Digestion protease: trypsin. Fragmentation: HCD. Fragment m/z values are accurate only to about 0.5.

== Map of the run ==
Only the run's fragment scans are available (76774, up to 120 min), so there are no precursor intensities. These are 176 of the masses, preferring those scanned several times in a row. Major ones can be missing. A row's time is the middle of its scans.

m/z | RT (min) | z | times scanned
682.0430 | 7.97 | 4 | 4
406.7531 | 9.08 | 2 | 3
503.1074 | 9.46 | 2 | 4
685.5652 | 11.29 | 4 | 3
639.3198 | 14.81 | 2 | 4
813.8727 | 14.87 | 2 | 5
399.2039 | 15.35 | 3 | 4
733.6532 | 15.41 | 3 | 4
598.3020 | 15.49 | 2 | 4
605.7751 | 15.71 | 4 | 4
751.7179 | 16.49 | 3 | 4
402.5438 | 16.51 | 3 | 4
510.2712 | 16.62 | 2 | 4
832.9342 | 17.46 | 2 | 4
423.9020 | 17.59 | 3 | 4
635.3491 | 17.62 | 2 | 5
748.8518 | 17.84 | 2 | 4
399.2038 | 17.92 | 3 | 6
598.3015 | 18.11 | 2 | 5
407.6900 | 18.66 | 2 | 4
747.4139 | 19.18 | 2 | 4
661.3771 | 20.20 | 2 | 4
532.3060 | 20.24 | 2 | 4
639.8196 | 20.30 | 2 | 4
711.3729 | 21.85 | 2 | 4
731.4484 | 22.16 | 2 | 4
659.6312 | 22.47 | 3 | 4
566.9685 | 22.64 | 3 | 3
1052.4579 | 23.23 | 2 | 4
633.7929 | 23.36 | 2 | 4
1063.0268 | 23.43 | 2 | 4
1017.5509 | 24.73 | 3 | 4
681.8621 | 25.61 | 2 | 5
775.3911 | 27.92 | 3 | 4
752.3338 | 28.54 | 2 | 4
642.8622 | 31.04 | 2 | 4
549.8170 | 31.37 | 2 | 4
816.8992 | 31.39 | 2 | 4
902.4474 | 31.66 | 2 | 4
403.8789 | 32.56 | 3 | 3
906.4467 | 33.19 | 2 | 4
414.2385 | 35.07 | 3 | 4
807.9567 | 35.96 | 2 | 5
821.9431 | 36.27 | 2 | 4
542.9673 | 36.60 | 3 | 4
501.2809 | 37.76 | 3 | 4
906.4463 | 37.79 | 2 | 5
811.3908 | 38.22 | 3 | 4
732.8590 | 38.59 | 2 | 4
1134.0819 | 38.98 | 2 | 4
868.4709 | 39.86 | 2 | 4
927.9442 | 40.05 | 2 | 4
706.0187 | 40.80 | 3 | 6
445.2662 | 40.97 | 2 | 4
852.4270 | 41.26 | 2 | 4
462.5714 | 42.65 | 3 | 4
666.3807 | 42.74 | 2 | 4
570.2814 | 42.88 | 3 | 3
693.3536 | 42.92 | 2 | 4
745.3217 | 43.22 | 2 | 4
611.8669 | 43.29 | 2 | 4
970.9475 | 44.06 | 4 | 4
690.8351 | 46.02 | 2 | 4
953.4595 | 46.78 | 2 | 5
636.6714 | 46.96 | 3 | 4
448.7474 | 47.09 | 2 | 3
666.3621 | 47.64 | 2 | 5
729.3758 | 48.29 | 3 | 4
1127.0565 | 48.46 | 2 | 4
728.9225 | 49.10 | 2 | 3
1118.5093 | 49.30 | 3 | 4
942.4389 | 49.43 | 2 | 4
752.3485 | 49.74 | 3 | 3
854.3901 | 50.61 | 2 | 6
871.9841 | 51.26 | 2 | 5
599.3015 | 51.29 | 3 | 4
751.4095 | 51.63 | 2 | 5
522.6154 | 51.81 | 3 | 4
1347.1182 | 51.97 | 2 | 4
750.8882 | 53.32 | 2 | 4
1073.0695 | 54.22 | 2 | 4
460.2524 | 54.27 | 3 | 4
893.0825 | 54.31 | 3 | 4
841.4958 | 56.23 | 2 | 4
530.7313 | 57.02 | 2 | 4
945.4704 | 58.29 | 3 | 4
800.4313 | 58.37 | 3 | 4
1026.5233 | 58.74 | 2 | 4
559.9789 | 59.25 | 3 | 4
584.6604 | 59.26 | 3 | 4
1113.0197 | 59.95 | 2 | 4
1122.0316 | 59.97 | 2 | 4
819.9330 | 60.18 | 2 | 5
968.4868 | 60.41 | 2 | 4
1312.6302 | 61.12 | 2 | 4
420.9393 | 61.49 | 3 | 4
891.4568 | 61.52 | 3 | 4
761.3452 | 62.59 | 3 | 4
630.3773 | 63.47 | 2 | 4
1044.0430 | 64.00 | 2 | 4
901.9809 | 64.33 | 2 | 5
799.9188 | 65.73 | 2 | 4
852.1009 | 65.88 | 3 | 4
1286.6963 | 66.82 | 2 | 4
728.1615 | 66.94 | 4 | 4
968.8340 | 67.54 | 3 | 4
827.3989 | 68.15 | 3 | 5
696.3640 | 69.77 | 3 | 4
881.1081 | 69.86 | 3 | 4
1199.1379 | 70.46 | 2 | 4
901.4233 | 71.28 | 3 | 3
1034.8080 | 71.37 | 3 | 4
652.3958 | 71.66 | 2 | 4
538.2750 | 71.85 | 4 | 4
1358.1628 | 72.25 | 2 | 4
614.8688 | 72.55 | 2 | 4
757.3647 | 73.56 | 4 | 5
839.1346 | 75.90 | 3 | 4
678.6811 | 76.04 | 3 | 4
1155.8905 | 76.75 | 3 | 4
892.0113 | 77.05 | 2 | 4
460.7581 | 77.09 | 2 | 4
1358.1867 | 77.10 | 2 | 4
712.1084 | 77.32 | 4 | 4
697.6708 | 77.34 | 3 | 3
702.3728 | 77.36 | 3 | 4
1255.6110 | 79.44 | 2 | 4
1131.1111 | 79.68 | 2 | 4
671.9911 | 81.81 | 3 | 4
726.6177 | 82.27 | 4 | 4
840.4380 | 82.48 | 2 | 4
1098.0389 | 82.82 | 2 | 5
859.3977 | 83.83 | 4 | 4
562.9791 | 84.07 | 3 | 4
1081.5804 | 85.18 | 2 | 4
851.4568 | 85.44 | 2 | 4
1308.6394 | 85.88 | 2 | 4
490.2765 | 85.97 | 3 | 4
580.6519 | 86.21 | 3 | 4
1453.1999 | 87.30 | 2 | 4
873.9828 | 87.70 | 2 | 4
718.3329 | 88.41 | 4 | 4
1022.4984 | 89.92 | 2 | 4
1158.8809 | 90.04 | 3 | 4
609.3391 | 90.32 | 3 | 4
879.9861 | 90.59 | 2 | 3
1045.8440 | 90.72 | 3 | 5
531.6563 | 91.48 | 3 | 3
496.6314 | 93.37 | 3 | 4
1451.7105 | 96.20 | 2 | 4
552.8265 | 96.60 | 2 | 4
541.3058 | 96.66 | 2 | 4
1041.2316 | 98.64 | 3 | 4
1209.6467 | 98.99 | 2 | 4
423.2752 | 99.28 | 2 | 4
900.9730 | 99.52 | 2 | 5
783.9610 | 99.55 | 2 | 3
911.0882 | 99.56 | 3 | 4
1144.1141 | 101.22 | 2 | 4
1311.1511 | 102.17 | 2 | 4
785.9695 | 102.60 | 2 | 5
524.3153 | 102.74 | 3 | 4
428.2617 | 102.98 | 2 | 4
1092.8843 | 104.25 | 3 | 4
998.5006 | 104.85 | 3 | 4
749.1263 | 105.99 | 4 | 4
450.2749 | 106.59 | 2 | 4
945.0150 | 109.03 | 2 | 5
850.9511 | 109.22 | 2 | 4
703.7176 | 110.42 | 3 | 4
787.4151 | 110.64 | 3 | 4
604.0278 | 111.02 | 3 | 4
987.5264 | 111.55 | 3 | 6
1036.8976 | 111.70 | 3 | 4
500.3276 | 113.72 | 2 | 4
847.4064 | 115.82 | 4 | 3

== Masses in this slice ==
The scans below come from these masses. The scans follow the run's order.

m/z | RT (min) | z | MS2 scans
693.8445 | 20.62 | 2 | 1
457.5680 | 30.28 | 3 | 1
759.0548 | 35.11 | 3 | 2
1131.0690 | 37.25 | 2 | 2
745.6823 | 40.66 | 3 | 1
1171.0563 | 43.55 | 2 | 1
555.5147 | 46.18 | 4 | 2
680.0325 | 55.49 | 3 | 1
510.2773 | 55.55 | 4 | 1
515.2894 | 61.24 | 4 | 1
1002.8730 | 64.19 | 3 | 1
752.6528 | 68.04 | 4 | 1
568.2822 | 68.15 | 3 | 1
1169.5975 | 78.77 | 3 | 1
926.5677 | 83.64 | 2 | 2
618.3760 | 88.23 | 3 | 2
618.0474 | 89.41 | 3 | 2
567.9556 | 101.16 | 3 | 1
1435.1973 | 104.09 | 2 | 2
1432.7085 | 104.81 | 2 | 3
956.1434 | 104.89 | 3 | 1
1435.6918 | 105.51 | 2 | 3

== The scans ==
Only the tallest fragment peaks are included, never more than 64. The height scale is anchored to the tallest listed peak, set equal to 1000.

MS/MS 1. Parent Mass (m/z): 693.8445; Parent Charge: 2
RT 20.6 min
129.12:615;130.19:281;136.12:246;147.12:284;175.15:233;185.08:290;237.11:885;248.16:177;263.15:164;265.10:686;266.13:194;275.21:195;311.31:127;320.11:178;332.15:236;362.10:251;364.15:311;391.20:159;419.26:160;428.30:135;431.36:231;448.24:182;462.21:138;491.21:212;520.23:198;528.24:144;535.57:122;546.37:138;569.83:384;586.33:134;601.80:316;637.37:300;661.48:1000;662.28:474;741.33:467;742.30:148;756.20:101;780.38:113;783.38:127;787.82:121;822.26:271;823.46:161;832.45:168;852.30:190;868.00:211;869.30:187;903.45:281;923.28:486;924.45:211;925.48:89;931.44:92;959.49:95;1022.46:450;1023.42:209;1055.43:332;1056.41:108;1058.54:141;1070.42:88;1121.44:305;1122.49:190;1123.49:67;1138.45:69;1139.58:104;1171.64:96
Peak identities: 147.12 -> y1 +K; 248.16 -> y2 +T; 362.10 -> y3 +N; 491.21 -> y4 +E; 741.33 -> y6 +HL; 869.30 -> y7 +Q; 1055.43 -> y8 +W; 528.24 -> y8²⁺; 601.80 -> y9²⁺ +M[+15.9949]; 637.37 -> y10²⁺ +A; 185.08 -> b2 +LA; 332.15 -> b3 +M[+15.9949]; 783.38 -> b6 +WQH; 1139.58 -> b9 +LEN; 129.12 -> y1-H2O; 586.33 -> y5-H2O; 1121.44 -> b9-H2O; 742.30 -> y6 isotope; 1056.41 -> y8 isotope
Putative peptide: LAM[+15.9949]WQHLENTK - near certain

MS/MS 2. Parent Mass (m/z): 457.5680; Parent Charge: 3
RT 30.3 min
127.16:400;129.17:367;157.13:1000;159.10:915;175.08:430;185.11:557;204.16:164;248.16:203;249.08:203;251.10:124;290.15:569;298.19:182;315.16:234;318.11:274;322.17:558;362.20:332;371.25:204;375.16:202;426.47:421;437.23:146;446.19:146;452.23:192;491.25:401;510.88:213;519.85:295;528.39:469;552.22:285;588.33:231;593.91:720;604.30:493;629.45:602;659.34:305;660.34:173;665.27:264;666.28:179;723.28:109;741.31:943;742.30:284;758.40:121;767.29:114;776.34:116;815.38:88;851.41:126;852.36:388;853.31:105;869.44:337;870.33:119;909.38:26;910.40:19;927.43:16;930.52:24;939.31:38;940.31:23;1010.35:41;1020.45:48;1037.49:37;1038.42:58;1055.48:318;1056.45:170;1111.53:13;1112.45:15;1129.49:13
Against scan 1, this peptide measures about 15.99 Da lighter. The peaks in common include scan 1's b2, y2, y3, y4, y6, y7, y8 and y8²⁺. Shifted by that mass, divided by the ion's charge: that scan's b6 to 767.29, y9²⁺ to 593.91, y10²⁺ to 629.45.
Peak identities: 248.16 -> y2 +TK; 362.20 -> y3 +N; 491.25 -> y4 +E; 604.30 -> y5 +L; 741.31 -> y6 +H; 371.25 -> y6²⁺; 869.44 -> y7 +Q; 1055.48 -> y8 +W; 528.39 -> y8²⁺; 593.91 -> y9²⁺ +M; 629.45 -> y10²⁺ +A; 185.11 -> b2 +LA; 767.29 -> b6; 129.17 -> y1-H2O; 851.41 -> y7-H2O; 1037.49 -> y8-H2O; 1038.42 -> y8-NH3; 298.19 -> b3-H2O; 375.16 -> b6-H2O²⁺; 157.13 -> a2; 159.10 -> imm. W; 742.30 -> y6 isotope; 870.33 -> y7 isotope; 1056.45 -> y8 isotope
Putative peptide: LAMWQHLENTK - near certain

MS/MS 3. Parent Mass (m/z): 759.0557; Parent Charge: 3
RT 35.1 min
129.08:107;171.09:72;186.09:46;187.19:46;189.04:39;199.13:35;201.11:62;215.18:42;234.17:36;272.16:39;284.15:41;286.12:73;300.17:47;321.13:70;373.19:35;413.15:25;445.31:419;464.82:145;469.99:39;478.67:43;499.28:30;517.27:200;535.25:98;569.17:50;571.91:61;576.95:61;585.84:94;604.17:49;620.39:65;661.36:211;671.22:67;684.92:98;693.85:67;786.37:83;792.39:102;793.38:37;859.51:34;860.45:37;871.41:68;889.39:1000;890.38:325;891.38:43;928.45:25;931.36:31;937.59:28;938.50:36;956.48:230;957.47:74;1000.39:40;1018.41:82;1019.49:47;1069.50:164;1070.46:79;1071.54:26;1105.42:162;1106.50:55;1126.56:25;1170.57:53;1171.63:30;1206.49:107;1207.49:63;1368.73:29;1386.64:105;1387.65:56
Peak identities: no ion series assigned
Putative peptide: none found

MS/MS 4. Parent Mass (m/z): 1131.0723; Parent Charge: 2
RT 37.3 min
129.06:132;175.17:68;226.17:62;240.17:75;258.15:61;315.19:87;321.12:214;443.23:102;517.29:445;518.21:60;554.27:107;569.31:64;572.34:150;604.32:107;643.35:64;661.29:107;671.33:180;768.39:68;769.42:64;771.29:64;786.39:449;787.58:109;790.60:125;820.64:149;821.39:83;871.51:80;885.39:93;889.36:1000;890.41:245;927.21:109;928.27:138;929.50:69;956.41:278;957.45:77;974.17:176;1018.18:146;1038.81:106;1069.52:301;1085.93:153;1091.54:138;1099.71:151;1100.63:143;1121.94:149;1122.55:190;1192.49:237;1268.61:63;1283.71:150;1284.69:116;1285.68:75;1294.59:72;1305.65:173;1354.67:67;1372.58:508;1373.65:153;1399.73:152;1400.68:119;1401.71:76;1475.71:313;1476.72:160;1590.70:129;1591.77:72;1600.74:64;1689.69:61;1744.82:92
Peak identities: 321.12 -> y3 +SSK; 517.29 -> y5 +PV; 604.32 -> y6 +S; 661.29 -> y7 +G; 889.36 -> y9 +PM; 1091.54 -> y11 +SD; 1192.49 -> y12 +T; 1305.65 -> y13 +L; 1475.71 -> y15 +GL; 1590.70 -> y16 +D; 1689.69 -> y17 +V; 974.17 -> y19²⁺ +KE; 1038.81 -> y20²⁺ +E; 315.19 -> b3 +GKE; 443.23 -> b4 +K; 572.34 -> b5 +E; 671.33 -> b6 +V; 786.39 -> b7 +D; 956.41 -> b9 +GL; 1069.52 -> b10 +L; 1372.58 -> b13 +TSD; 1600.74 -> b15 +PM; 1744.82 -> b17 +GS; 129.06 -> y1-H2O; 554.27 -> b5-H2O; 768.39 -> b7-H2O; 1354.67 -> b13-H2O; 1121.94 -> precursor-H2O²⁺; 518.21 -> y5 isotope; 787.58 -> b7 isotope; 890.41 -> y9 isotope; 957.45 -> b9 isotope; 1373.65 -> b13 isotope; 1476.72 -> y15 isotope; 1591.77 -> y16 isotope
Putative peptide: GKEKEVDGLLTSDPMGSPVSSK - near certain

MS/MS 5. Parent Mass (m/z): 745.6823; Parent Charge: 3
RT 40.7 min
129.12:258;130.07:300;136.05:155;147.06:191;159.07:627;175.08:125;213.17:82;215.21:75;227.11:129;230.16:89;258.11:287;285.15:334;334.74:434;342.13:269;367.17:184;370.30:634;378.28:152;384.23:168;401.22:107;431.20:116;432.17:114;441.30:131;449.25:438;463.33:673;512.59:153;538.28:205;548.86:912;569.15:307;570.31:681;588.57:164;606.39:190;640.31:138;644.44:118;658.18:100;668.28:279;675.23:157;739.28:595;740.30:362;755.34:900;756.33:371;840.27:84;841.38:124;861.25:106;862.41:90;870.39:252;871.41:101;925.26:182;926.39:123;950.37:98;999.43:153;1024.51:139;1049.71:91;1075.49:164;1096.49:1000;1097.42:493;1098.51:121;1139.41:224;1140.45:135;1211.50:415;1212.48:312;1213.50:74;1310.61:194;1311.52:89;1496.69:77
Peak identities: 147.06 -> y1 +K; 367.17 -> y3 +GY; 658.18 -> y5 +YK; 755.34 -> y6 +P; 378.28 -> y6²⁺; 870.39 -> y7 +D; 999.43 -> y8 +E; 1096.49 -> y9 +P; 548.86 -> y9²⁺; 1211.50 -> y10 +D; 606.39 -> y10²⁺; 1310.61 -> y11 +V; 1496.69 -> y12 +W; 1049.71 -> y17²⁺; 569.15 -> b4; 668.28 -> b5 +V; 334.74 -> b5²⁺; 739.28 -> b6 +A; 370.30 -> b6²⁺; 925.26 -> b7 +W; 463.33 -> b7²⁺; 1024.51 -> b8 +V; 1139.41 -> b9 +D; 570.31 -> b9²⁺; 129.12 -> y1-H2O; 130.07 -> y1-NH3; 640.31 -> y5-H2O; 285.15 -> b4²⁺ or b2; 136.05 -> imm. Y; 159.07 -> imm. W; 740.30 -> b6 isotope; 756.33 -> y6 isotope; 871.41 -> y7 isotope; 926.39 -> b7 isotope; 1097.42 -> y9 isotope; 1140.45 -> b9 isotope; 1212.48 -> y10 isotope; 1311.52 -> y11 isotope
Putative peptide: HM[+15.9949]FHVAWVDPEDPYKGYK - near certain

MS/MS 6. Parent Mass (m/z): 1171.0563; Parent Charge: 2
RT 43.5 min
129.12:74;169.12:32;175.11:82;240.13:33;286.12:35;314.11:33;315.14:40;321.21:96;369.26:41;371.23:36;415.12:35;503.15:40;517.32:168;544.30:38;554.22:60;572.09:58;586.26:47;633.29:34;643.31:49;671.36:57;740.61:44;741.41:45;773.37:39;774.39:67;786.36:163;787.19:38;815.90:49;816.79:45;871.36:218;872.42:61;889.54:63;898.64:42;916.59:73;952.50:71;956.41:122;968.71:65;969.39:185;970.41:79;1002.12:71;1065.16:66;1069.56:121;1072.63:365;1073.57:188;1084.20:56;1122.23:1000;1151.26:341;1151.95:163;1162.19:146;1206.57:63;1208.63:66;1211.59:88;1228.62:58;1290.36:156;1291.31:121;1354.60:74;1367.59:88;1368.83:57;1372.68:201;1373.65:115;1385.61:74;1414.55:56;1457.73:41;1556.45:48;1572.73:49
Compared with scan 4, this peptide measures about 79.97 Da heavier. Recurring here: that scan's b3, b6, b7, b9, b10, b13, y3 and y5. Shifted by that mass: scan 4's y9 to 969.39, y13 to 1385.61.
Peak identities: 321.21 -> y3 +SSK; 517.32 -> y5 +PV; 969.39 -> y9; 1385.61 -> y13; 315.14 -> b3 +GKE; 671.36 -> b6 +KEV; 786.36 -> b7 +D; 956.41 -> b9 +GL; 1069.56 -> b10 +L; 1372.68 -> b13 +TSD; 129.12 -> y1-H2O; 586.26 -> y6-H3PO4; 774.39 -> y8-H3PO4; 871.36 -> y9-H3PO4; 1367.59 -> y13-H2O; 1457.73 -> y15-H3PO4; 169.12 -> b2-NH3; 554.22 -> b5-H2O; 1354.60 -> b13-H2O; 544.30 -> a5; 1122.23 -> precursor-H3PO4²⁺; 1162.19 -> precursor-H2O²⁺; 787.19 -> b7 isotope; 970.41 -> y9 isotope; 1373.65 -> b13 isotope
Putative peptide: GKEKEVDGLLTSDPMGS[+79.9663]PVSSK - very likely

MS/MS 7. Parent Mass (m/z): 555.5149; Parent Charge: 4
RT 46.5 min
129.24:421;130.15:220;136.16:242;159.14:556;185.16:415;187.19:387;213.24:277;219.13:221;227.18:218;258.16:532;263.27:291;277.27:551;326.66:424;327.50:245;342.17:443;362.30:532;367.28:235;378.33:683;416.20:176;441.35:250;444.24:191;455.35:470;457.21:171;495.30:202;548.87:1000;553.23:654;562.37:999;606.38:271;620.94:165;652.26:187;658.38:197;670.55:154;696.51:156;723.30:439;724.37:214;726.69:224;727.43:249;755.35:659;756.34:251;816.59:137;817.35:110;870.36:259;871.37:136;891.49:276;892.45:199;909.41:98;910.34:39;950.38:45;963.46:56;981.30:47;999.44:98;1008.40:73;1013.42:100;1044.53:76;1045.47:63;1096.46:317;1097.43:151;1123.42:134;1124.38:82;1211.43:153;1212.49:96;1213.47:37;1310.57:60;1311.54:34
Compared with scan 5, the neutral mass is about 15.99 Da lighter. Recurring here: that scan's y6²⁺, y7, y8, y9, y9²⁺, y10, y10²⁺ and y11. Moved by the same mass, divided by the ion's charge: scan 5's b4 to 553.23, b5 to 652.26, b5²⁺ to 326.66, b6 to 723.30, b6²⁺ to 362.30.
Peak identities: 367.28 -> y3 +GYK; 495.30 -> y4 +K; 658.38 -> y5 +Y; 755.35 -> y6 +P; 378.33 -> y6²⁺; 870.36 -> y7 +D; 999.44 -> y8 +E; 1096.46 -> y9 +P; 548.87 -> y9²⁺; 1211.43 -> y10 +D; 606.38 -> y10²⁺; 1310.57 -> y11 +V; 416.20 -> b3 +HMF; 553.23 -> b4 +H; 277.27 -> b4²⁺; 652.26 -> b5 +V; 326.66 -> b5²⁺; 723.30 -> b6 +A; 362.30 -> b6²⁺; 909.41 -> b7 +W; 455.35 -> b7²⁺; 1008.40 -> b8 +V; 1123.42 -> b9 +D; 562.37 -> b9²⁺; 981.30 -> y8-H2O; 136.16 -> imm. Y; 159.14 -> imm. W; 724.37 -> b6 isotope; 756.34 -> y6 isotope; 871.37 -> y7 isotope; 910.34 -> b7 isotope; 1097.43 -> y9 isotope; 1124.38 -> b9 isotope; 1212.49 -> y10 isotope; 1311.54 -> y11 isotope
Putative peptide: HMFHVAWVDPEDPYKGYK - near certain

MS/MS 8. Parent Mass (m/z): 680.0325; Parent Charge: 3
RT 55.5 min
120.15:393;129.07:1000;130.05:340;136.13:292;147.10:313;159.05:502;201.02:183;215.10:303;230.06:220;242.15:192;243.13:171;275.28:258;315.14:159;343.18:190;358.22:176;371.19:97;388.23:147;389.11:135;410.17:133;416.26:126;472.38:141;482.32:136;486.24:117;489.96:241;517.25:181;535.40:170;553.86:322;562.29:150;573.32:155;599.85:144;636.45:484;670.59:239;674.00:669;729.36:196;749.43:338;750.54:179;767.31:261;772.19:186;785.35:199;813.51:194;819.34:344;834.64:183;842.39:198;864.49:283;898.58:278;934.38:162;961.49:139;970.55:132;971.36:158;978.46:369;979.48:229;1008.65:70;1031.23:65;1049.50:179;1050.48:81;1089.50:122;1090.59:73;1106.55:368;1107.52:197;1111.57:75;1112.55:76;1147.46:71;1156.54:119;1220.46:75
Peak identities: 147.10 -> y1 +K; 275.28 -> y2 +K; 388.23 -> y3 +L; 535.40 -> y4 +F; 636.45 -> y5 +T; 749.43 -> y6 +L; 864.49 -> y7 +D; 978.46 -> y8 +N; 489.96 -> y8²⁺; 1049.50 -> y9 +A; 1106.55 -> y10 +G; 553.86 -> y10²⁺; 834.64 -> y15²⁺; 898.58 -> y16²⁺ +K; 371.19 -> b3 +ELK; 315.14 -> b5²⁺ +EE; 785.35 -> b7 +VG; 129.07 -> y1-H2O; 767.31 -> b7-H2O; 486.24 -> b9-H2O²⁺; 1156.54 -> b11-H2O; 215.10 -> a2; 343.18 -> a3; 674.00 -> precursor-H2O³⁺; 120.15 -> imm. F; 750.54 -> y6 isotope; 979.48 -> y8 isotope; 1050.48 -> y9 isotope; 1107.52 -> y10 isotope
Putative peptide: ELKEEVGFGANDLTFLKK - near certain

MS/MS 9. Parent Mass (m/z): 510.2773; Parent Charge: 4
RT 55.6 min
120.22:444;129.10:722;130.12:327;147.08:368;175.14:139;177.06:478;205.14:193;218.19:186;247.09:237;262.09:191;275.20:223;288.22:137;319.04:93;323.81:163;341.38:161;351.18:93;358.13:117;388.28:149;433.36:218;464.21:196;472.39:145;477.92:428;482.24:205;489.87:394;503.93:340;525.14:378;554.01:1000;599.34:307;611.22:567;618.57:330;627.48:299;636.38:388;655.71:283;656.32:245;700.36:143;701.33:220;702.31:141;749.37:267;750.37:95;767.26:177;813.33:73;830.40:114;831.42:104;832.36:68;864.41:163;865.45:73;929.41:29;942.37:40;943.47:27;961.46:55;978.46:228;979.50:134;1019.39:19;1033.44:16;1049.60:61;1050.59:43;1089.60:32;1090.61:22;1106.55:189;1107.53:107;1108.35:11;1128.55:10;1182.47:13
Same neutral mass as scan 8, in a different charge state and at about the same time. The peaks in common include that scan's y5, y6, y7, y8, y8²⁺, y9, y10 and y10²⁺.
Peak identities: 147.08 -> y1 +K; 275.20 -> y2 +K; 388.28 -> y3 +L; 636.38 -> y5 +TF; 749.37 -> y6 +L; 864.41 -> y7 +D; 978.46 -> y8 +N; 489.87 -> y8²⁺; 1049.60 -> y9 +A; 525.14 -> y9²⁺; 1106.55 -> y10 +G; 554.01 -> y10²⁺; 627.48 -> y11²⁺ +F; 655.71 -> y12²⁺ +G; 599.34 -> y16³⁺; 129.10 -> y1-H2O; 961.46 -> y8-NH3; 1089.60 -> y10-NH3; 482.24 -> b4-H2O; 611.22 -> b5-H2O; 700.36 -> a6; 120.22 -> imm. F; 750.37 -> y6 isotope; 865.45 -> y7 isotope; 979.50 -> y8 isotope; 1050.59 -> y9 isotope; 1090.61 -> y10-NH3 isotope; 1107.53 -> y10 isotope
Putative peptide: ELKEEVGFGANDLTFLKK - near certain

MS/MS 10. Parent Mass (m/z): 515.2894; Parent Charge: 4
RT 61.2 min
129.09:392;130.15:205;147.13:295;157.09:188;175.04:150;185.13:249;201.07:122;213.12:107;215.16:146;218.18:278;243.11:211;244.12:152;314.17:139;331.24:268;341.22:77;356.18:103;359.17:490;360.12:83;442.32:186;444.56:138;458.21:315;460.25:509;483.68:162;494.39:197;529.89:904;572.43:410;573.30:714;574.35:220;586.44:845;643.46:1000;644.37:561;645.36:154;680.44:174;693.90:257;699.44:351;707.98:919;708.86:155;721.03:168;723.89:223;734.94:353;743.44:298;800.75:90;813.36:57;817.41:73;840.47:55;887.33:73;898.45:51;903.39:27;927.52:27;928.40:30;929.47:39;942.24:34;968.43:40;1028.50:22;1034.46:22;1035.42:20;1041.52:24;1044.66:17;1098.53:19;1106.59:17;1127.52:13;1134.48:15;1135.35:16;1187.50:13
Peak identities: 147.13 -> y1 +K; 218.18 -> y2 +A; 331.24 -> y3 +L; 460.25 -> y4 +E; 573.30 -> y5 +I; 644.37 -> y6 +A; 887.33 -> y8 +NE; 800.75 -> y14²⁺; 359.17 -> b3 +RSD; 458.21 -> b4 +V; 494.39 -> b8²⁺; 529.89 -> b9²⁺ +A; 586.44 -> b10²⁺ +I; 643.46 -> b11²⁺ +N; 707.98 -> b12²⁺ +E; 201.07 -> y2-NH3; 314.17 -> y3-NH3; 341.22 -> b3-H2O; 1041.52 -> b9-NH3; 129.09 -> a1 or y1-H2O; 444.56 -> y8²⁺ or b7²⁺; 743.44 -> b13²⁺ or y13-H2O²⁺; 360.12 -> b3 isotope; 574.35 -> y5 isotope; 645.36 -> y6 isotope
Putative peptide: RSDVPYK[+42.0106]VAINEAIELAK - long shot

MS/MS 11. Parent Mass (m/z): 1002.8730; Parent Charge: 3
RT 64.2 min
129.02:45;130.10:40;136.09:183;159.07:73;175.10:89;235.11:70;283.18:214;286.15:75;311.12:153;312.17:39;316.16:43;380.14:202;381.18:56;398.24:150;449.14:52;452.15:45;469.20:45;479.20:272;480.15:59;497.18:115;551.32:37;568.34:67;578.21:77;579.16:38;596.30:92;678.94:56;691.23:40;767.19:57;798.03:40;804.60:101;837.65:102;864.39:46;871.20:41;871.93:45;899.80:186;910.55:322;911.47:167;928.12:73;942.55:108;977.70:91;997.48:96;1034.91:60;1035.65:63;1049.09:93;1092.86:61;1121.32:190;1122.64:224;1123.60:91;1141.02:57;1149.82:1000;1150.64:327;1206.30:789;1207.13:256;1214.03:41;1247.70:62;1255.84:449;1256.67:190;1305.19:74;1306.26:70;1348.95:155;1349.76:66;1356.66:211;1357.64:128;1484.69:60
Peak identities: 175.10 -> y1 +R; 910.55 -> y8; 1122.64 -> y10 +PD; 1356.66 -> y12 +PH; 678.94 -> y12²⁺; 1484.69 -> y13 +K; 928.12 -> y16²⁺ +QNK; 977.70 -> y17²⁺ +V; 1092.86 -> y19²⁺ +DD; 1121.32 -> y20²⁺ +G; 1149.82 -> y21²⁺ +G; 1206.30 -> y22²⁺ +I; 804.60 -> y22³⁺; 1255.84 -> y23²⁺ +V; 837.65 -> y23³⁺; 1305.19 -> y24²⁺ +V; 1348.95 -> y25²⁺ +S; 899.80 -> y25³⁺; 311.12 -> b2 +YF; 398.24 -> b3 +S; 497.18 -> b4 +V; 596.30 -> b5 +V; 1049.09 -> b19²⁺; 286.15 -> y2-H2O; 798.03 -> y14-H2O²⁺; 380.14 -> b3-H2O; 479.20 -> b4-H2O; 578.21 -> b5-H2O; 283.18 -> a2; 469.20 -> a4; 568.34 -> a5; 136.09 -> imm. Y; 381.18 -> b3-H2O isotope; 480.15 -> b4-H2O isotope; 579.16 -> b5-H2O isotope; 911.47 -> y8 isotope; 1123.60 -> y10 isotope; 1357.64 -> y12 isotope
Putative peptide: YFSVVIGGDDVQNKKPHPDPLLLVAER - near certain

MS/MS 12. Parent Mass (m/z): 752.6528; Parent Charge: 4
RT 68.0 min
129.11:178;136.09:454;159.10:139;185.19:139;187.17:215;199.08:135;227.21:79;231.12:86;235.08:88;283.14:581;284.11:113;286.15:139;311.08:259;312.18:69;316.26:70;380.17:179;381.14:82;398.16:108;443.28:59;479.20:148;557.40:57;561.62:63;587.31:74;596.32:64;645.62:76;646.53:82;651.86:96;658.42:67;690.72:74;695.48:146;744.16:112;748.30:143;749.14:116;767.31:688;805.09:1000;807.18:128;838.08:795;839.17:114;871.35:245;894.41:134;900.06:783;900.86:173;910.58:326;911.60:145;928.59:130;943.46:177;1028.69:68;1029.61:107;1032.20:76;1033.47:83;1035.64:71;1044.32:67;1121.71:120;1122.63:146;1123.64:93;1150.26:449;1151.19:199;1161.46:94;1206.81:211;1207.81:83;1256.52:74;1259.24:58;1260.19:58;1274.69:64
Against scan 11, this peptide measures about 0.98 Da heavier. Recurring here: that scan's y8, y10, y16²⁺, y20²⁺, y21²⁺, y22³⁺, y23³⁺ and y25³⁺.
Peak identities: 587.31 -> y5; 910.58 -> y8 +PLL; 1122.63 -> y10 +PD; 807.18 -> y14²⁺; 928.59 -> y16²⁺ +QN[+0.9840]; 690.72 -> y18³⁺ +DV; 1121.71 -> y20²⁺ +GD; 1150.26 -> y21²⁺ +G; 767.31 -> y21³⁺; 1206.81 -> y22²⁺ +I; 805.09 -> y22³⁺; 1256.52 -> y23²⁺ +V; 838.08 -> y23³⁺; 900.06 -> y25³⁺ +SV; 311.08 -> b2 +YF; 398.16 -> b3 +S; 596.32 -> b5 +VV; 943.46 -> b17²⁺; 286.15 -> y2-H2O; 380.17 -> b3-H2O; 479.20 -> b4-H2O; 283.14 -> a2; 136.09 -> imm. Y; 911.60 -> y8 isotope; 1123.64 -> y10 isotope
Putative peptide: YFSVVIGGDDVQN[+0.9840]KKPHPDPLLLVAER - likely or YFSVVIGGDDVQ[+0.9840]NKKPHPDPLLLVAER - long shot
The site of the modification is ambiguous.

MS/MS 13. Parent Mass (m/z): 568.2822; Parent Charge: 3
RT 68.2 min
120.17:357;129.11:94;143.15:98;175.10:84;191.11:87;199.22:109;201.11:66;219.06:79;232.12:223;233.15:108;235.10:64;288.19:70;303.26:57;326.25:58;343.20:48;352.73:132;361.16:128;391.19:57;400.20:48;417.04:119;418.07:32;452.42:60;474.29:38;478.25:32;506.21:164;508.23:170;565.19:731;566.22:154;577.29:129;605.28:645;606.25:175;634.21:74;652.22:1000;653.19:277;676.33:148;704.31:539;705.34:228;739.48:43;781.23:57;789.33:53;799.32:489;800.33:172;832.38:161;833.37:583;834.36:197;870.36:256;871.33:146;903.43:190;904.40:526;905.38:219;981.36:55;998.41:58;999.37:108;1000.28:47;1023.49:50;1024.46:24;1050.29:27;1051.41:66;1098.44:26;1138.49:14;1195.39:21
Peak identities: 175.10 -> y1 +R; 232.12 -> y2 +G; 361.16 -> y3 +E; 508.23 -> y4 +F; 565.19 -> y5 +G; 652.22 -> y6 +S; 799.32 -> y7 +F; 400.20 -> y7²⁺; 870.36 -> y8 +A; 999.37 -> y9 +Q[+0.9840]; 1098.44 -> y10 +V; 506.21 -> b3 +RWY; 605.28 -> b4 +V; 303.26 -> b4²⁺; 704.31 -> b5 +V; 352.73 -> b5²⁺; 833.37 -> b6 +Q[+0.9840]; 417.04 -> b6²⁺; 904.40 -> b7 +A; 1051.41 -> b8 +F; 1138.49 -> b9 +S; 634.21 -> y6-H2O; 391.19 -> y7-H2O²⁺; 981.36 -> y9-H2O; 129.11 -> a1; 478.25 -> a3; 577.29 -> a4; 676.33 -> a5; 120.17 -> imm. F; 566.22 -> y5 isotope; 606.25 -> b4 isotope; 653.19 -> y6 isotope; 705.34 -> b5 isotope; 800.33 -> y7 isotope; 834.36 -> b6 isotope; 871.33 -> y8 isotope; 905.38 -> b7 isotope; 1000.28 -> y9 isotope
Putative peptide: RWYVVQ[+0.9840]AFSGFEGR - near certain

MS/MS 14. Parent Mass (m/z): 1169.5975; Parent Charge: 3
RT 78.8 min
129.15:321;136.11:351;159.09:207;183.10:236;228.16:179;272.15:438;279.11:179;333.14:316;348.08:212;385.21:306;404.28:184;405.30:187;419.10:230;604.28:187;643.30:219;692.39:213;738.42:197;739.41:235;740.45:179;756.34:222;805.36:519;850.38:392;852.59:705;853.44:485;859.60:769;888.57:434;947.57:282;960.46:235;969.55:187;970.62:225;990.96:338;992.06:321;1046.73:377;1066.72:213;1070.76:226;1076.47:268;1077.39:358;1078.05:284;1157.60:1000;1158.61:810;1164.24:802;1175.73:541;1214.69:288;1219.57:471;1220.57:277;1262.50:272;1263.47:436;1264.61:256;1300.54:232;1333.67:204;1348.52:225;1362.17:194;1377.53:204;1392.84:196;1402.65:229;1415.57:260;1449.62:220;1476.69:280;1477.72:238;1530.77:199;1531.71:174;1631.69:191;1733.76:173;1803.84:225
Peak identities: 272.15 -> y2 +PR; 385.21 -> y3 +L; 947.57 -> y8; 1157.60 -> y10 +PI; 1415.57 -> y12 +EE; 1530.77 -> y13 +D; 1631.69 -> y14 +T; 1803.84 -> y16 +AT; 692.39 -> b6; 805.36 -> b7 +I; 1219.57 -> b10 +WLD; 1476.69 -> b12 +QE; 852.59 -> b14²⁺ +KV; 1046.73 -> b18²⁺; 1175.73 -> b20²⁺ +EE; 136.11 -> imm. Y; 159.09 -> imm. W; 1158.61 -> y10 isotope; 1220.57 -> b10 isotope; 1477.72 -> b12 isotope; 1531.71 -> y13 isotope
Putative peptide: TRAYAEIWLDQEKVATTDEEPILGQTYLPR - very likely

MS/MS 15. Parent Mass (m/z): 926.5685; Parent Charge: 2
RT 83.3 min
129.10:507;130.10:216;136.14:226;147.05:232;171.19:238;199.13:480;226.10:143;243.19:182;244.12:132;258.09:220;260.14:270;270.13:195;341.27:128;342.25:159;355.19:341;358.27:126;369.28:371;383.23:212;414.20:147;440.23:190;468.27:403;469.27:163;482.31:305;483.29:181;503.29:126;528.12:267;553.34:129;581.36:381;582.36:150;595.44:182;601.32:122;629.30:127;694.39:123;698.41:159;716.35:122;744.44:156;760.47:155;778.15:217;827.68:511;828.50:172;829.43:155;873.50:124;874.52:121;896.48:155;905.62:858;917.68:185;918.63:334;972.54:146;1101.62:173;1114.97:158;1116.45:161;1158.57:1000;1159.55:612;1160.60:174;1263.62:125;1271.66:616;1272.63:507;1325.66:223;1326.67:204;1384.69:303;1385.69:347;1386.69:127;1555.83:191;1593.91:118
Peak identities: 147.05 -> y1 +K; 260.14 -> y2 +L; 503.29 -> y4 +NE; 760.47 -> y6 +RT; 873.50 -> y7 +I; 972.54 -> y8 +V; 1101.62 -> y9 +E; 1158.57 -> y10 +G; 1271.66 -> y11 +L; 1384.69 -> y12 +L; 778.15 -> y14²⁺ +GL; 827.68 -> y15²⁺ +V; 199.13 -> b2 +VV; 355.19 -> b4 +VG; 468.27 -> b5 +L; 581.36 -> b6 +L; 694.39 -> b7 +L; 129.10 -> y1-H2O; 243.19 -> y2-NH3; 171.19 -> a2; 270.13 -> a3; 440.23 -> a5; 553.34 -> a6; 917.68 -> precursor-H2O²⁺; 469.27 -> b5 isotope; 582.36 -> b6 isotope; 1159.55 -> y10 isotope; 1272.63 -> y11 isotope
Putative peptide: VVVGLLLGEVIRTNELK - near certain

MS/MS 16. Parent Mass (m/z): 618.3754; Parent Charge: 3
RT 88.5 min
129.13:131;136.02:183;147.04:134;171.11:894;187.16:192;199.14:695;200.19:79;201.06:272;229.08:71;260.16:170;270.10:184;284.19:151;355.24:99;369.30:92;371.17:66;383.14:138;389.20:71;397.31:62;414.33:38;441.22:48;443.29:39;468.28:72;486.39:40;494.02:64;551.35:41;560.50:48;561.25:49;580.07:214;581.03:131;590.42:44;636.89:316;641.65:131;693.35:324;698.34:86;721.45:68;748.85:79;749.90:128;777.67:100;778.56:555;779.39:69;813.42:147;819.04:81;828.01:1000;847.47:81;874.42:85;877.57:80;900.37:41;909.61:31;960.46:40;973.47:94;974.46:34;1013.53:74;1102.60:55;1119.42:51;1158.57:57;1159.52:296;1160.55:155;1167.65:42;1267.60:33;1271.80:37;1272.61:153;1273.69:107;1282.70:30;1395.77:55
Relative to scan 15, this peptide measures about 0.98 Da heavier. Shared peaks include that scan's b2, b4, b5, y1, y2, y14²⁺ and y15²⁺.
Peak identities: 147.04 -> y1 +K; 260.16 -> y2 +L; 389.20 -> y3 +E; 874.42 -> y7; 973.47 -> y8 +V; 1102.60 -> y9 +E; 1159.52 -> y10 +G; 580.07 -> y10²⁺; 1272.61 -> y11 +L; 636.89 -> y11²⁺; 693.35 -> y12²⁺ +L; 749.90 -> y13²⁺ +L; 778.56 -> y14²⁺ +G; 828.01 -> y15²⁺ +V; 877.57 -> y16²⁺ +V; 199.14 -> b2 +VV; 355.24 -> b4 +VG; 468.28 -> b5 +L; 441.22 -> b9²⁺; 371.17 -> y3-H2O; 819.04 -> y15-H2O²⁺; 171.11 -> a2; 270.10 -> a3; 974.46 -> y8 isotope; 1160.55 -> y10 isotope; 1273.69 -> y11 isotope
Putative peptide: VVVGLLLGEVIRTN[+0.9840]ELK - very likely

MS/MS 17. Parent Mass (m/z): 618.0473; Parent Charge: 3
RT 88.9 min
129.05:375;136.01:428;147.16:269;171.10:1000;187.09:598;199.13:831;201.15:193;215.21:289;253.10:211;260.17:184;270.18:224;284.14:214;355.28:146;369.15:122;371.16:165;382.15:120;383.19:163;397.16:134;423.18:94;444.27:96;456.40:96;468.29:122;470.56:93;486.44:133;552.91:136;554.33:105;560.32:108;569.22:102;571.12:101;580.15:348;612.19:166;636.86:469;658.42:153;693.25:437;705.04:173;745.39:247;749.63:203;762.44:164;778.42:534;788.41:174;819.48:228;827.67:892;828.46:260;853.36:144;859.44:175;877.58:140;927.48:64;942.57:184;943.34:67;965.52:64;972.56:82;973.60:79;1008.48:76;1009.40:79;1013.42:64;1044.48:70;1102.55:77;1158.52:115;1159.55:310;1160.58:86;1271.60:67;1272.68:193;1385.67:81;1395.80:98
The same neutral mass as scan 15, in a different charge state, but 6 min later. Recurring here: scan 15's b5, y1, y2, y8, y10, y11, y14²⁺ and y15²⁺.
Peak identities: 147.16 -> y1 +K; 260.17 -> y2 +L; 972.56 -> y8; 1158.52 -> y10 +GE; 580.15 -> y10²⁺; 1271.60 -> y11 +L; 636.86 -> y11²⁺; 693.25 -> y12²⁺ +L; 749.63 -> y13²⁺ +L; 778.42 -> y14²⁺ +G; 827.67 -> y15²⁺ +V; 199.13 -> b2 +VV; 355.28 -> b4 +VG; 468.29 -> b5 +L; 853.36 -> b16²⁺; 129.05 -> y1-H2O; 371.16 -> y3-H2O; 171.10 -> a2; 270.18 -> a3; 612.19 -> precursor-H2O³⁺
Putative peptide: VVVGLLLGEVIRTNELK - near certain

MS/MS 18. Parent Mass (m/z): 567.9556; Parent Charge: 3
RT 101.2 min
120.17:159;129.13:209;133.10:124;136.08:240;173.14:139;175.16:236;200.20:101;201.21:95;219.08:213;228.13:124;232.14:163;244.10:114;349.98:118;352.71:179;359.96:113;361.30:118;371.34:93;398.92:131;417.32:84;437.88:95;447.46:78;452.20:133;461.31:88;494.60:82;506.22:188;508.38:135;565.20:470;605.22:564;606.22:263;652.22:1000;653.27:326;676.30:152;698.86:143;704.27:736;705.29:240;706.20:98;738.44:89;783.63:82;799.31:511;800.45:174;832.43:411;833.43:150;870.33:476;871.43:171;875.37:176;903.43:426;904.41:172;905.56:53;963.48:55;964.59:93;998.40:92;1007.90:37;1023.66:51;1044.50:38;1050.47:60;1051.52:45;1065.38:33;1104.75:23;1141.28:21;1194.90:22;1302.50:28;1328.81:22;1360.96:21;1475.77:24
Compared with scan 13, this peptide measures about 0.98 Da lighter. The peaks in common include scan 13's b5, b5²⁺, y1, y2, y5, y6, y7 and y8.
Peak identities: 175.16 -> y1 +R; 232.14 -> y2 +G; 565.20 -> y5 +GFE; 652.22 -> y6 +S; 799.31 -> y7 +F; 870.33 -> y8 +A; 998.40 -> y9 +Q; 506.22 -> b3 +RWY; 605.22 -> b4 +V; 704.27 -> b5 +V; 352.71 -> b5²⁺; 832.43 -> b6 +Q; 903.43 -> b7 +A; 452.20 -> b7²⁺; 1050.47 -> b8 +F; 129.13 -> a1; 676.30 -> a5; 120.17 -> imm. F; 136.08 -> imm. Y; 606.22 -> b4 isotope; 653.27 -> y6 isotope; 705.29 -> b5 isotope; 800.45 -> y7 isotope; 833.43 -> b6 isotope; 871.43 -> y8 isotope; 904.41 -> b7 isotope; 1051.52 -> b8 isotope
Putative peptide: RWYVVQAFSGFEGR - near certain

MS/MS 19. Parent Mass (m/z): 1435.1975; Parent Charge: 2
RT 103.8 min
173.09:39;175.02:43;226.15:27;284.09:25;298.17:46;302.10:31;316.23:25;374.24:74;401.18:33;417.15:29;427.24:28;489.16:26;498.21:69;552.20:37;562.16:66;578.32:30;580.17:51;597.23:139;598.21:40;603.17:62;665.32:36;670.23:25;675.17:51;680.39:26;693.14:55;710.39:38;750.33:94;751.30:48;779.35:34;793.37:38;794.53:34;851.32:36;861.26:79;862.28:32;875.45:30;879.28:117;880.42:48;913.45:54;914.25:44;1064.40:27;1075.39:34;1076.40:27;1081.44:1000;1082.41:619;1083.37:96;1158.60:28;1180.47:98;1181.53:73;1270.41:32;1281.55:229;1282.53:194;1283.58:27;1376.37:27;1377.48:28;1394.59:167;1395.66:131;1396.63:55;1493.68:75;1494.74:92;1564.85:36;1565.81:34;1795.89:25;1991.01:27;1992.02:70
Peak identities: 175.02 -> y1 +R; 374.24 -> y3 +AQ; 489.16 -> y4 +D; 603.17 -> y5 +N; 913.45 -> y7 +YF; 1081.44 -> y9 +PA; 1180.47 -> y10 +V; 1281.55 -> y11 +T; 1394.59 -> y12 +I; 1493.68 -> y13 +V; 1564.85 -> y14 +A; 1991.01 -> y18; 173.09 -> b2 +TA; 302.10 -> b3 +E; 417.15 -> b4 +D; 580.17 -> b5 +Y; 693.14 -> b6 +L; 879.28 -> b8 +GE; 1075.39 -> b10 +PV; 1064.40 -> y9-NH3; 284.09 -> b3-H2O; 562.16 -> b5-H2O; 675.17 -> b6-H2O; 861.26 -> b8-H2O; 1158.60 -> b11-H2O; 552.20 -> a5; 665.32 -> a6; 851.32 -> a8; 750.33 -> y6 or b7; 880.42 -> b8 isotope; 1076.40 -> b10 isotope; 1082.41 -> y9 isotope; 1181.53 -> y10 isotope; 1282.53 -> y11 isotope; 1395.66 -> y12 isotope; 1565.81 -> y14 isotope
Putative peptide: TAEDYLGEPVTEAVITVPAYFNDAQR - near certain

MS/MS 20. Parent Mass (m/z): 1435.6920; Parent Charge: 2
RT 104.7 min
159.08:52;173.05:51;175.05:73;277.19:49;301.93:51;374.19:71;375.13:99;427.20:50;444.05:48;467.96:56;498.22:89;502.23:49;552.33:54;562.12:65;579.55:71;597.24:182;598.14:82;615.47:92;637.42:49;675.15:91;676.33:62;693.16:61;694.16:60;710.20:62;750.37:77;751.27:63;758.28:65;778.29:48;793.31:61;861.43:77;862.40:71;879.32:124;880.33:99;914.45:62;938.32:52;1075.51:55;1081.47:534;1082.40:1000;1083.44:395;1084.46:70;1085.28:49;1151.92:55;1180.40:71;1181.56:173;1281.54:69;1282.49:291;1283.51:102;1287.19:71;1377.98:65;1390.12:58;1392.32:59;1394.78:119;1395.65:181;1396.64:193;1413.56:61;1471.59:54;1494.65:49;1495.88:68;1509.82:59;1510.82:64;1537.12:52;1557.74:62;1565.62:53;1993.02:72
Compared with scan 19, the neutral mass is about 0.99 Da heavier. Recurring here: scan 19's b2, b6, b8, b10, y1 and y3.
Peak identities: 175.05 -> y1 +R; 374.19 -> y3 +AQ; 751.27 -> y6 +FN[+0.9840]D; 914.45 -> y7 +Y; 1082.40 -> y9 +PA; 1181.56 -> y10 +V; 1282.49 -> y11 +T; 1395.65 -> y12 +I; 1494.65 -> y13 +V; 1565.62 -> y14 +A; 173.05 -> b2 +TA; 693.16 -> b6; 750.37 -> b7 +G; 879.32 -> b8 +E; 1075.51 -> b10 +PV; 562.12 -> b5-H2O; 675.15 -> b6-H2O; 861.43 -> b8-H2O; 552.33 -> a5; 1083.44 -> y9 isotope; 1283.51 -> y11 isotope; 1396.64 -> y12 isotope
Putative peptide: TAEDYLGEPVTEAVITVPAYFN[+0.9840]DAQR - toss-up or TAEDYLGEPVTEAVITVPAYFNDAQ[+0.9840]R - long shot
The site of the modification is ambiguous.

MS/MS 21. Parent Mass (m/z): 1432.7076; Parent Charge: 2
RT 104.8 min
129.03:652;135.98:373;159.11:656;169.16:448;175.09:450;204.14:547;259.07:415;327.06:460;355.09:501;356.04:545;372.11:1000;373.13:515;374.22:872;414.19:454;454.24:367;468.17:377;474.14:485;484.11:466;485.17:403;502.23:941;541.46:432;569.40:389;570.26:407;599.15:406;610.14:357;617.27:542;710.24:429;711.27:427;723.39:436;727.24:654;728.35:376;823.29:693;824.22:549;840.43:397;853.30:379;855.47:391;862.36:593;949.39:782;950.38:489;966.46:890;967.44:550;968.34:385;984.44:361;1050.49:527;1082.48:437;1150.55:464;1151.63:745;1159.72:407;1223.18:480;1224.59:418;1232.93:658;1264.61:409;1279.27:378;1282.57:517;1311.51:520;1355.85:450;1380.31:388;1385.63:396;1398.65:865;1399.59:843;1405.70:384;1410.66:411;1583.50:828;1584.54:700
Peak identities: 204.14 -> y2 +GK; 374.22 -> y4 +GL; 502.23 -> y5 +Q; 617.27 -> y6 +D; 862.36 -> y9 +SSA; 949.39 -> y10 +S; 1050.49 -> y11 +T; 1224.59 -> y13 +SS; 1311.51 -> y14 +S; 1398.65 -> y15 +S; 372.11 -> b3 +ANW; 599.15 -> b5 +LN; 727.24 -> b6 +Q; 840.43 -> b7 +L; 129.03 -> y1-H2O; 355.09 -> b3-NH3; 468.17 -> b4-NH3; 710.24 -> b6-NH3; 1150.55 -> b10-H2O; 1264.61 -> b11-NH3; 159.11 -> imm. W; 728.35 -> b6 isotope; 950.38 -> y10 isotope; 1399.59 -> y15 isotope
Putative peptide: ANWLNQLQSLLGQSSSSTSSSADQGLGK - near certain

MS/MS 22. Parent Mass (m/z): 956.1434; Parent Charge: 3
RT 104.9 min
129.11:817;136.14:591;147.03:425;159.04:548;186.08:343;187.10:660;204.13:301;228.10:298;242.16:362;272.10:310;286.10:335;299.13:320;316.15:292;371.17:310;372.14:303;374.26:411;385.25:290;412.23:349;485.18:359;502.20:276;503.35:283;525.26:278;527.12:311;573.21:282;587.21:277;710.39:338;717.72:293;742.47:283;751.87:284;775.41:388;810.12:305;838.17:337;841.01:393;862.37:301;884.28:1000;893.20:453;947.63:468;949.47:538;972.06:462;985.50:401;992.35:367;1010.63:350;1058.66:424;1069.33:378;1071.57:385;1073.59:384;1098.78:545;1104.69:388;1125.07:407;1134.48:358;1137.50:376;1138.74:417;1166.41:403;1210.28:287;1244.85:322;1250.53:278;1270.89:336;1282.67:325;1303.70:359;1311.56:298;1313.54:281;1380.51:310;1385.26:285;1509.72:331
Peak identities: 147.03 -> y1 +K; 204.13 -> y2 +G; 374.26 -> y4 +GL; 502.20 -> y5 +Q; 775.41 -> y8 +SAD; 862.37 -> y9 +S; 949.47 -> y10 +S; 1137.50 -> y12 +ST; 1311.56 -> y14 +SS; 186.08 -> b2 +AN; 485.18 -> b4 +WL; 129.11 -> y1-H2O; 710.39 -> b6-NH3; 159.04 -> imm. W
Putative peptide: ANWLNQLQSLLGQSSSSTSSSADQGLGK picked at isotope +2 - very likely

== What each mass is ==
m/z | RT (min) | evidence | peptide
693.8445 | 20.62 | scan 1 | LAM[+15.9949]WQHLENTK
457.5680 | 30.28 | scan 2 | LAMWQHLENTK
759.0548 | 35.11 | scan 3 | no label
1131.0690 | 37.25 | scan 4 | GKEKEVDGLLTSDPMGSPVSSK
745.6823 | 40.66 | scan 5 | HM[+15.9949]FHVAWVDPEDPYKGYK
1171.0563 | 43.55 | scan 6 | GKEKEVDGLLTSDPMGS[+79.9663]PVSSK
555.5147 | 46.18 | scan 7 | HMFHVAWVDPEDPYKGYK
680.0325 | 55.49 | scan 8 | ELKEEVGFGANDLTFLKK
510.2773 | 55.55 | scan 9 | ELKEEVGFGANDLTFLKK
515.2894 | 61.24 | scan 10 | RSDVPYK[+42.0106]VAINEAIELAK (only a guess)
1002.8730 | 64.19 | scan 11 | YFSVVIGGDDVQNKKPHPDPLLLVAER
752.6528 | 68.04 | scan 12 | YFSVVIGGDDVQN[+0.9840]KKPHPDPLLLVAER (site uncertain)
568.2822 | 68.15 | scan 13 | RWYVVQ[+0.9840]AFSGFEGR
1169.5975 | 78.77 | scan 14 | TRAYAEIWLDQEKVATTDEEPILGQTYLPR
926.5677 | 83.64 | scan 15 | VVVGLLLGEVIRTNELK
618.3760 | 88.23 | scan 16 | VVVGLLLGEVIRTN[+0.9840]ELK
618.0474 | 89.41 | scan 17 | VVVGLLLGEVIRTNELK
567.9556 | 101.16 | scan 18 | RWYVVQAFSGFEGR
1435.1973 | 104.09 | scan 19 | TAEDYLGEPVTEAVITVPAYFNDAQR
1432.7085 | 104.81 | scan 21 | ANWLNQLQSLLGQSSSSTSSSADQGLGK
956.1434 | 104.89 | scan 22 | ANWLNQLQSLLGQSSSSTSSSADQGLGK picked at isotope +2
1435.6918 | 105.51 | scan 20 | TAEDYLGEPVTEAVITVPAYFN[+0.9840]DAQR (site uncertain)